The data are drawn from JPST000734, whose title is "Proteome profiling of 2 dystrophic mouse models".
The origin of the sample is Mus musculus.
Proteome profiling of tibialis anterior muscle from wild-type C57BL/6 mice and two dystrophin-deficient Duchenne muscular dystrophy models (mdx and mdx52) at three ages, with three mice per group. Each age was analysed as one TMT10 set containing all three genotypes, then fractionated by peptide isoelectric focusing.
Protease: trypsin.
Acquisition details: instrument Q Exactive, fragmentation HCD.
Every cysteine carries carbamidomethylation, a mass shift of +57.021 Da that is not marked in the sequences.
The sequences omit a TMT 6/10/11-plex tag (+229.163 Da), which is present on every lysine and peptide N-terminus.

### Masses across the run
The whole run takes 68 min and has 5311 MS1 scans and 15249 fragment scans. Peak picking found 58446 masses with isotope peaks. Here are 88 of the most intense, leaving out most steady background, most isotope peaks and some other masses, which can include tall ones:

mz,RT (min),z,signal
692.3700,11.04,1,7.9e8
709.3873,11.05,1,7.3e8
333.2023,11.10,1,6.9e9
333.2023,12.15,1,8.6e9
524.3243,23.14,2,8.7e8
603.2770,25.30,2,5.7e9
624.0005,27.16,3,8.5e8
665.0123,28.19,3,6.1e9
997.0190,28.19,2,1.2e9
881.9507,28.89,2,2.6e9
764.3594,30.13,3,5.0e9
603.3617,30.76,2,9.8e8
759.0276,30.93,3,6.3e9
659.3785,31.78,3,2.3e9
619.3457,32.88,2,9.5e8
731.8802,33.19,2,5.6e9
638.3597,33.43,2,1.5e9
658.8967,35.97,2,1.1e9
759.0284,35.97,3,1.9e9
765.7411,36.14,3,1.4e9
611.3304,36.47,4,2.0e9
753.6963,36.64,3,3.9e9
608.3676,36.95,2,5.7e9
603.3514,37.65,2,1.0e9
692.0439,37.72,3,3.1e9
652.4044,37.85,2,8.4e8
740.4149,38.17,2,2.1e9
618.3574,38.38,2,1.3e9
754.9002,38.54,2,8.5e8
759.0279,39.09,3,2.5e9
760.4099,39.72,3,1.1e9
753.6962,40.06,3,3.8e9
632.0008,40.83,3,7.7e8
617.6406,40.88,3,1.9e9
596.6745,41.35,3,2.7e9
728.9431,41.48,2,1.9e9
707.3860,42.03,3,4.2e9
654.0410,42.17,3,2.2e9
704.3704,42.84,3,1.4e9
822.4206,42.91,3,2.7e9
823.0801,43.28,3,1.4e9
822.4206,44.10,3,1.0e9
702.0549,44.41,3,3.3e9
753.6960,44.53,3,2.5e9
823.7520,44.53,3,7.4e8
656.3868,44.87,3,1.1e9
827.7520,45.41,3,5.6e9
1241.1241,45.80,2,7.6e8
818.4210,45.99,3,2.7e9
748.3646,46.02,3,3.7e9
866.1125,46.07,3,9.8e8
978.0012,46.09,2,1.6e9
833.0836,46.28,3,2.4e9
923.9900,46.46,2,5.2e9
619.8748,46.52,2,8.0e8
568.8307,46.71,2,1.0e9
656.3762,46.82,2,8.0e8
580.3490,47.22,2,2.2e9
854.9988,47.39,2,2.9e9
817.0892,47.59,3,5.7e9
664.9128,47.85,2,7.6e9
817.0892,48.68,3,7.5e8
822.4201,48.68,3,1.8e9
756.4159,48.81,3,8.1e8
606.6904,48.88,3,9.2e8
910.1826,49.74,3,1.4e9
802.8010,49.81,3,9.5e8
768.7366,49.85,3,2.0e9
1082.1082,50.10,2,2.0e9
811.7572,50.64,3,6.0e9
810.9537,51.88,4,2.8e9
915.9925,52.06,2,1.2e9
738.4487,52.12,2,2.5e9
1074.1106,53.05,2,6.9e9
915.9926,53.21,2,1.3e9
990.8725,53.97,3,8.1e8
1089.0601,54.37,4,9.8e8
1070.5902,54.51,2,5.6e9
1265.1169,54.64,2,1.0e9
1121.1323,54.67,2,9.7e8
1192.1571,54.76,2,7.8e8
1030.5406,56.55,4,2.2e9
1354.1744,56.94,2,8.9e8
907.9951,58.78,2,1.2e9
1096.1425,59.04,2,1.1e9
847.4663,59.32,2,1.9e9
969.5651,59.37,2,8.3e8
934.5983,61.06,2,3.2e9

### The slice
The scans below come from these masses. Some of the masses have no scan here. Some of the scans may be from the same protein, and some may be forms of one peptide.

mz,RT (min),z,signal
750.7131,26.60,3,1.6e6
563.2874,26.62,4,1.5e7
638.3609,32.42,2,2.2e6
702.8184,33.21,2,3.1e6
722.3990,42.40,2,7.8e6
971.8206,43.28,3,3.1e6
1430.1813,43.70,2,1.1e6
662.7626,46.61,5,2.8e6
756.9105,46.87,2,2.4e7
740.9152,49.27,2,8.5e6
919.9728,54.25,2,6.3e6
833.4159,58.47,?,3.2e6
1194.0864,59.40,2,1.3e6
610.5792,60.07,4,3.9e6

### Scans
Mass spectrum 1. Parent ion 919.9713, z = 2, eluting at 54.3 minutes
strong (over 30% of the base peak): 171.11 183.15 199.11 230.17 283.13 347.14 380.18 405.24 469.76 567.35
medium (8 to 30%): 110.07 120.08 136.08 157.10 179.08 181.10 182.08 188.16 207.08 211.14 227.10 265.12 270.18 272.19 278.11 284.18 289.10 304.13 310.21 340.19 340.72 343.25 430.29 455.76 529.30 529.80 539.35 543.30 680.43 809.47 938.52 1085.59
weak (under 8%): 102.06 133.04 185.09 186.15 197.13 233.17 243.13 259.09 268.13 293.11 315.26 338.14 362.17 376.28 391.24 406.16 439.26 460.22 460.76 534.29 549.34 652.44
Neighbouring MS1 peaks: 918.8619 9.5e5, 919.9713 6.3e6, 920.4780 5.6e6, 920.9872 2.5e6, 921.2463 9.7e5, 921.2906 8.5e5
First choice: LSHIEEFISSSPTY
Confidence: 0.99
Other candidates: none found
Fragment matches: 102.06 = imm(E), 110.07 = imm(H), 120.08 = imm(F), 136.08 = imm(Y), 182.08 = y1, 230.17 = intact tag, 265.12 = y2-H2O, 283.13 = y2, 315.26 = a1, 343.25 = b1, 362.17 = y3-H2O, 380.18 = y3, 406.16 = int. EEF, 430.29 = b2, 534.29 = b7-H2O++, 539.35 = a3, 543.30 = b7++, 549.34 = b3-H2O, 567.35 = b3, 652.44 = a4, 680.43 = b4, 809.47 = b5, 938.52 = b6, 1085.59 = b7

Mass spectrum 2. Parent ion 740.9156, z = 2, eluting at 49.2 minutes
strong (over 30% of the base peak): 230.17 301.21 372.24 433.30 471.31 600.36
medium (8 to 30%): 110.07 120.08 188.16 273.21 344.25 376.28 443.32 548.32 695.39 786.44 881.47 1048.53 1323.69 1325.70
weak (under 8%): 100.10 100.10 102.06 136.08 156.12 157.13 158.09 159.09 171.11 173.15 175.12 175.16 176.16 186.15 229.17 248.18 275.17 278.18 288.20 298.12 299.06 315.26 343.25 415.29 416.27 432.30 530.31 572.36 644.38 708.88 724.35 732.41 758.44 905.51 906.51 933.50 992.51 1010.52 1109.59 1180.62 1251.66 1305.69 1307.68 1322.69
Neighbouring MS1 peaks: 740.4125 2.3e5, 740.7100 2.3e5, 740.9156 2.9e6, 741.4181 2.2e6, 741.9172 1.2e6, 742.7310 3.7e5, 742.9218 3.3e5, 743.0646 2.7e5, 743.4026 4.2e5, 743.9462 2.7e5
First choice: AAVEWFDGK
Confidence: 0.99
Other candidates: none found
Fragment matches: 102.06 = imm(E), 120.08 = imm(F), 159.09 = imm(W), 171.11 = int. AV, 230.17 = intact tag, 273.21 = a1, 301.21 = b1, 344.25 = a2, 372.24 = b2, 376.28 = y1, 415.29 = y2-H2O, 416.27 = y2-NH3, 433.30 = y2, 443.32 = a3, 471.31 = b3, 530.31 = y3-H2O, 548.32 = y3, 572.36 = a4, 600.36 = b4, 695.39 = y4, 732.41 = prec-NH3++, 758.44 = a5, 786.44 = b5, 881.47 = y5, 905.51 = a6, 906.51 = a6 13C, 933.50 = b6, 992.51 = y6-H2O, 1010.52 = y6, 1048.53 = b7, 1109.59 = y7, 1180.62 = y8

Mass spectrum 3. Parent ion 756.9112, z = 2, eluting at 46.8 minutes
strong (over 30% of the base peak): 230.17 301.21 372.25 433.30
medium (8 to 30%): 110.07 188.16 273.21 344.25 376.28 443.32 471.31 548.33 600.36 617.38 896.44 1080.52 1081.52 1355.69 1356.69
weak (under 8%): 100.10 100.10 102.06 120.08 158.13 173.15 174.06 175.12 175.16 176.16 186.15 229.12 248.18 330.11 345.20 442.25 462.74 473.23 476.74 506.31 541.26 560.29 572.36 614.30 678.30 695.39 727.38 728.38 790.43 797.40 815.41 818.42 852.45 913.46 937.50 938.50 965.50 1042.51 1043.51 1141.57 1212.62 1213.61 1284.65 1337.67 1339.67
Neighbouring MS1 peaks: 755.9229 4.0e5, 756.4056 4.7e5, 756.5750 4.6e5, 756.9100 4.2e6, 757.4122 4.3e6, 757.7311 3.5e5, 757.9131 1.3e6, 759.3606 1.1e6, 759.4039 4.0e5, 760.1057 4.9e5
Relative to scan 2, this peptide measures about 31.99 Da heavier. Recurring here: scan 2's b1, b2, b3, b4, y1, y2, y3 and y4. Moved by the same mass: that scan's b5 to 818.42, b6 to 965.50, b7 to 1080.52, y5 to 913.46, y6 to 1042.51.
First choice: AAVEW[Dioxidation]FDGK
Confidence: 0.90
Other candidates: none found
Fragment matches: 102.06 = imm(E), 120.08 = imm(F), 229.12 = int. VE, 230.17 = intact tag, 273.21 = a1, 301.21 = b1, 344.25 = a2, 372.25 = b2, 376.28 = y1, 433.30 = y2, 443.32 = a3, 471.31 = b3, 548.33 = y3, 572.36 = a4, 600.36 = b4, 695.39 = y4, 790.43 = a5, 818.42 = b5, 896.44 = y5-NH3, 913.46 = y5, 937.50 = a6, 965.50 = b6, 1042.51 = y6, 1043.51 = y6 13C, 1080.52 = b7, 1081.52 = b7 13C, 1141.57 = y7, 1212.62 = y8, 1213.61 = y8 13C

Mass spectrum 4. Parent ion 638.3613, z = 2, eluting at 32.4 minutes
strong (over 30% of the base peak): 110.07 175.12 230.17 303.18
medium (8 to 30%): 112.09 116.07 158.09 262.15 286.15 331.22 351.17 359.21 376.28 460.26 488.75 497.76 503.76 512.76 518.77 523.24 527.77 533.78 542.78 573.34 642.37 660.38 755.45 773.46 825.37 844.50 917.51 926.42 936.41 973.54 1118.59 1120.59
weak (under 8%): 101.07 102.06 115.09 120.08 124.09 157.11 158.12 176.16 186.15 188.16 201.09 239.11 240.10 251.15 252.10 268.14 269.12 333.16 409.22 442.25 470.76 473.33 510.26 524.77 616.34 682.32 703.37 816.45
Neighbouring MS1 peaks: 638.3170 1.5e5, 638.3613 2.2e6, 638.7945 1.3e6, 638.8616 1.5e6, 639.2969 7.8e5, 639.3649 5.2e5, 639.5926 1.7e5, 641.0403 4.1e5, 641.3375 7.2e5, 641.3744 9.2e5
First choice: ETISLAEQR
Confidence: 0.99
Other candidates: none found
Fragment matches: 101.07 = imm(Q), 102.06 = imm(E), 112.09 = imm(R-NH3), 157.11 = y1-H2O, 158.09 = y1-NH3, 175.12 = y1, 230.17 = intact tag, 286.15 = y2-NH3, 303.18 = y2, 331.22 = a1, 359.21 = b1, 442.25 = b2-H2O, 460.26 = b2, 573.34 = b3, 616.34 = y5, 642.37 = b4-H2O, 660.38 = b4, 703.37 = y6, 755.45 = b5-H2O, 773.46 = b5, 816.45 = y7, 844.50 = b6, 917.51 = y8, 973.54 = b7

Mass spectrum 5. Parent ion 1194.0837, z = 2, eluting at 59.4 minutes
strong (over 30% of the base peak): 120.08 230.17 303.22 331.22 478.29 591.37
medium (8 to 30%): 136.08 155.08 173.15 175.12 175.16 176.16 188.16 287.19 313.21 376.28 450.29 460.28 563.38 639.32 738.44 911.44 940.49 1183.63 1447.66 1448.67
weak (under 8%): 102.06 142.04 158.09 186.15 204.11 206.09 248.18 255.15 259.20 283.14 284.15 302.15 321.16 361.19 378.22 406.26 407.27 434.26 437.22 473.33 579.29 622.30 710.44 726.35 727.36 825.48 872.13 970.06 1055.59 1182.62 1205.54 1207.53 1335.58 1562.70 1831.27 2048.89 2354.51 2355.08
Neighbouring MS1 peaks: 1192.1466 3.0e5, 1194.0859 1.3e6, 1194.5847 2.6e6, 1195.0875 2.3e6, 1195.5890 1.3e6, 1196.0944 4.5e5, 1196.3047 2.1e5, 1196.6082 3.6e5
First choice: TFIFSDLEYMGQSPGFYR
Confidence: 0.99
Other candidates: none found
Fragment matches: 102.06 = imm(E), 120.08 = imm(F), 136.08 = imm(Y), 155.08 = int. PG, 158.09 = y1-NH3, 175.12 = y1, 230.17 = intact tag, 302.15 = int. PGF, 303.22 = a1, 321.16 = y2-NH3, 331.22 = b1, 450.29 = a2, 460.28 = b2-H2O, 478.29 = b2, 563.38 = a3, 591.37 = b3, 622.30 = y5-NH3, 639.32 = y5, 710.44 = a4, 726.35 = y6, 738.44 = b4, 825.48 = b5, 911.44 = y8, 940.49 = b6, 1182.62 = b8, 1205.54 = y10, 1447.66 = y12, 1448.67 = y12 13C, 1562.70 = y13

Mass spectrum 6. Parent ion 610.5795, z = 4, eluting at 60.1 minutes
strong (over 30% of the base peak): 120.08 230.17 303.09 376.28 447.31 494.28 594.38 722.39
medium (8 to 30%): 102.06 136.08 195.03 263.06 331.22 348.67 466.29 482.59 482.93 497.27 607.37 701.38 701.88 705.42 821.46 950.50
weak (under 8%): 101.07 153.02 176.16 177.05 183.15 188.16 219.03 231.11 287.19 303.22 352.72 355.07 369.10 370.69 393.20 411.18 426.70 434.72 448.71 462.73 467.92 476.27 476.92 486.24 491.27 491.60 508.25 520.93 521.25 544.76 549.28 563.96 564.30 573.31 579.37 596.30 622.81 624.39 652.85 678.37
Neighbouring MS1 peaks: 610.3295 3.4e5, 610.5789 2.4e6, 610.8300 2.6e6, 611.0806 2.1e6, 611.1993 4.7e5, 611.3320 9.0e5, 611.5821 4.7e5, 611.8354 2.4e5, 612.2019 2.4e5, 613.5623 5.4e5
First choice: unassigned

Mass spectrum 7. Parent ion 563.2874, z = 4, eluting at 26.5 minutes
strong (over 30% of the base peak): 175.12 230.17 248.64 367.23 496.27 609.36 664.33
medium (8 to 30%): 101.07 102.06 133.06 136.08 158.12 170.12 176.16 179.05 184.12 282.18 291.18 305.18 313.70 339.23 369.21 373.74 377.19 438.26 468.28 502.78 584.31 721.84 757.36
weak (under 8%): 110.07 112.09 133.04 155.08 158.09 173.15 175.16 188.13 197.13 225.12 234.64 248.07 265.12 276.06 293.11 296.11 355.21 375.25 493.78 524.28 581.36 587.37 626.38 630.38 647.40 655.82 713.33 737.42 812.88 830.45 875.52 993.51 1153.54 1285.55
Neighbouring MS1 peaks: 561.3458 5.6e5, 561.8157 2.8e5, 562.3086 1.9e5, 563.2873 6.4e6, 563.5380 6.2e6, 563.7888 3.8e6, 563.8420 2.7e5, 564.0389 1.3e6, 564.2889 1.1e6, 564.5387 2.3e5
First choice: HELQAN[Deamidated]CYEEVKDR
Confidence: 0.99
Other candidates: none found
Fragment matches: 101.07 = imm(Q), 102.06 = imm(E), 110.07 = imm(H), 112.09 = imm(R-NH3), 133.04 = imm(C(cam)), 136.08 = imm(Y), 158.09 = y1-NH3, 175.12 = y1, 184.12 = b1++, 230.17 = intact tag, 248.07 = int. N[Deamidated]C-CO, 248.64 = b2++, 265.12 = int. YE-CO, 276.06 = int. N[Deamidated]C, 293.11 = int. YE, 305.18 = b3++, 339.23 = a1, 367.23 = b1, 369.21 = b4++, 373.74 = y4++, 438.26 = y5++, 468.28 = a2, 493.78 = y6-H2O++, 496.27 = b2, 502.78 = y6++, 581.36 = a3, 584.31 = y7++, 609.36 = b3, 630.38 = y3-NH3, 647.40 = y3, 655.82 = y8-NH3++, 664.33 = y8++, 713.33 = y9-NH3++, 721.84 = y9++, 737.42 = b4, 757.36 = y10++, 812.88 = y11-NH3++, 875.52 = y5

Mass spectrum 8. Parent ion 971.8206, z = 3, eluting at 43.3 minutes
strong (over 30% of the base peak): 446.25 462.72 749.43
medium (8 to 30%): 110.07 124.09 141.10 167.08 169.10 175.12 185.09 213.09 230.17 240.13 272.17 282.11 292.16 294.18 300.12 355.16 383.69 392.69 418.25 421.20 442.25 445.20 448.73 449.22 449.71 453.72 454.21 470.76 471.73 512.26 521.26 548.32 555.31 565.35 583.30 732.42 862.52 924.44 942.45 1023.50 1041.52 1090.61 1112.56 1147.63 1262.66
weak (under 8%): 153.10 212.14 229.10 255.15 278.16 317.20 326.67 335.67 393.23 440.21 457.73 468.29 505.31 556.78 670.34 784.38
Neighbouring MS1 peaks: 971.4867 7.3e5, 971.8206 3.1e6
First choice: SEHSNGTVAPDSPAADGPMLPSPPVPR at M+1
Confidence: 0.99
Other candidates: none found
Fragment matches: 110.07 = imm(H), 141.10 = int. AP-CO, 167.08 = int. SP-H2O, 169.10 = int. AP, 175.12 = y1, 185.09 = int. SP, 213.09 = int. PD, 229.10 = int. PM, 230.17 = intact tag, 240.13 = int. PAA, 255.15 = y2-NH3, 272.17 = y2, 282.11 = int. PDS-H2O, 292.16 = b3++, 294.18 = int. PPV, 300.12 = int. PDS, 317.20 = b1, 326.67 = b4-H2O++, 335.67 = b4++, 355.16 = int. PAAD, 383.69 = b5-H2O++, 392.69 = b5++, 418.25 = a2, 421.20 = b6++, 446.25 = b2, 462.72 = b7-H2O++, 468.29 = y4, 471.73 = b7++, 512.26 = b8-H2O++, 521.26 = b8++, 548.32 = y5-NH3, 555.31 = a3, 556.78 = b9++, 565.35 = y5, 583.30 = b3, 670.34 = b4, 749.43 = y7, 784.38 = b5, 862.52 = y8, 924.44 = b7-H2O, 942.45 = b7, 1023.50 = b8-H2O, 1041.52 = b8, 1090.61 = y10, 1112.56 = b9, 1147.63 = y11, 1262.66 = y12

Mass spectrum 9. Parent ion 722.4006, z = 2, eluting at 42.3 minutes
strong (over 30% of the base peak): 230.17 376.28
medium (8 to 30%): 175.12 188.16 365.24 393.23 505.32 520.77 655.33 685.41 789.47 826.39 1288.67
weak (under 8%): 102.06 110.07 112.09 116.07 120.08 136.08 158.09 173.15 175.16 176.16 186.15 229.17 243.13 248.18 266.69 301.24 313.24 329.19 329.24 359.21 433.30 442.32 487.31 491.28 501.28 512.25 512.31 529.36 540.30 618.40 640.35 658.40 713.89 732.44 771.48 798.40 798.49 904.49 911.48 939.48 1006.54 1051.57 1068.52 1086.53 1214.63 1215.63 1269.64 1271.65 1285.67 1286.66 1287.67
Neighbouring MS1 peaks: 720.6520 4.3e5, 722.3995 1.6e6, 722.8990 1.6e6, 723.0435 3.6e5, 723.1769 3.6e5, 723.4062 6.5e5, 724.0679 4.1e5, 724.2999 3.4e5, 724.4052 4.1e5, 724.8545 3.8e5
First choice: YFDGNLEK
Confidence: 0.99
Other candidates: none found
Fragment matches: 102.06 = imm(E), 120.08 = imm(F), 136.08 = imm(Y), 230.17 = intact tag, 365.24 = a1, 376.28 = y1, 393.23 = b1, 487.31 = y2-H2O, 505.32 = y2, 512.31 = a2, 540.30 = b2, 618.40 = y3, 655.33 = b3, 713.89 = prec-NH3++, 732.44 = y4, 789.47 = y5, 798.40 = a5, 826.39 = b5, 904.49 = y6, 911.48 = a6, 939.48 = b6, 1051.57 = y7, 1068.52 = b7

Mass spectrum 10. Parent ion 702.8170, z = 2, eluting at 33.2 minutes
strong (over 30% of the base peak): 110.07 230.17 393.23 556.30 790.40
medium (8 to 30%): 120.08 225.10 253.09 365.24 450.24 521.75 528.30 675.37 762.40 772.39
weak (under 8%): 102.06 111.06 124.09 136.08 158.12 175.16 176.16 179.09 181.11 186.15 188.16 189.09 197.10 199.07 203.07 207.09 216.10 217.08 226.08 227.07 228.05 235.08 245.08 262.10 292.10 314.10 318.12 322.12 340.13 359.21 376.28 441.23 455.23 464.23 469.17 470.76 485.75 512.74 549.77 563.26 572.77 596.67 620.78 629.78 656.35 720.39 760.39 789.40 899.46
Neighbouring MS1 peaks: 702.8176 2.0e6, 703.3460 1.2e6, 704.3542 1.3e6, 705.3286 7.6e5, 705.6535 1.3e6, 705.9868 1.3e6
First choice: YYFSHDTNE
Confidence: 0.95
Other candidates: none found
Fragment matches: 102.06 = imm(E), 110.07 = imm(H), 120.08 = imm(F), 136.08 = imm(Y), 189.09 = int. DT-CO, 197.10 = int. SH-CO, 199.07 = int. DT-H2O, 207.09 = int. SH-H2O, 216.10 = int. TN, 217.08 = int. DT, 225.10 = int. SH, 230.17 = intact tag, 245.08 = y2-NH3, 253.09 = int. HD, 262.10 = y2, 322.12 = int. SHD-H2O, 340.13 = int. SHD, 365.24 = a1, 393.23 = b1, 455.23 = b5-H2O++, 464.23 = b5++, 512.74 = b6-H2O++, 521.75 = b6++, 528.30 = a2, 556.30 = b2, 563.26 = b7-H2O++, 620.78 = b8-NH3++, 675.37 = a3, 762.40 = a4, 772.39 = b4-H2O, 790.40 = b4

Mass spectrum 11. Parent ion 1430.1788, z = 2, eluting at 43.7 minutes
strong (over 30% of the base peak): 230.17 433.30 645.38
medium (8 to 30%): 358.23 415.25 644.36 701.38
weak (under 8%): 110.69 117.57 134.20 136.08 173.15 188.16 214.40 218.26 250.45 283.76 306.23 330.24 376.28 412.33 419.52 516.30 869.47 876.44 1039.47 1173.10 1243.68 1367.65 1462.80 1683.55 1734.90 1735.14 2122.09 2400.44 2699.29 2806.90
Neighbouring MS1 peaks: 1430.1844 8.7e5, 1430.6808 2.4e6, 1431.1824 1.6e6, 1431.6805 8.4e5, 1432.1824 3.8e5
First choice: QGTQGPAGSSNGFYEICACPDGK
Confidence: 0.90
Other candidates: none found
Fragment matches: 136.08 = imm(Y), 230.17 = intact tag, 330.24 = a1, 358.23 = b1, 376.28 = y1, 415.25 = b2, 433.30 = y2, 516.30 = b3, 644.36 = b4, 645.38 = y4, 701.38 = b5, 869.47 = b7, 876.44 = y6

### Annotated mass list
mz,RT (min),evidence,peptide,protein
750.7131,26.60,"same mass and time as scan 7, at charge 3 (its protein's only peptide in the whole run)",HELQAN[Deamidated]CYEEVKDR,Cfl1 (rests on one peptide)
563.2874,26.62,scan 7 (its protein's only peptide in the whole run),HELQAN[Deamidated]CYEEVKDR,Cfl1 (rests on one peptide)
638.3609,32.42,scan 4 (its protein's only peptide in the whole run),ETISLAEQR,Sh3bp5 (rests on one peptide)
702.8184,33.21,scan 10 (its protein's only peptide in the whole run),YYFSHDTNE,Uba6 (rests on one peptide)
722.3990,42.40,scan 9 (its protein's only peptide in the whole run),YFDGNLEK,Arih1 (rests on one peptide)
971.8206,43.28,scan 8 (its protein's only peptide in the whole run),SEHSNGTVAPDSPAADGPMLPSPPVPR at M+1,Jph2 (rests on one peptide)
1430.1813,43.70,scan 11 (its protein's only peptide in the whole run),QGTQGPAGSSNGFYEICACPDGK,Sgcg (rests on one peptide)
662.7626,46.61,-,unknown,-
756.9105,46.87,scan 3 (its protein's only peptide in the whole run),AAVEW[Dioxidation]FDGK,Ewsr1 (rests on one peptide)
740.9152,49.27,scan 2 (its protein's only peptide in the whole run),AAVEWFDGK,Ewsr1 (rests on one peptide)
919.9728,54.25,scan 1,LSHIEEFISSSPTY,Ampd1
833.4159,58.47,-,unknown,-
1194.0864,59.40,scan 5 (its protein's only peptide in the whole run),TFIFSDLEYMGQSPGFYR,Wars1 (rests on one peptide)
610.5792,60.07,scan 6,unknown,-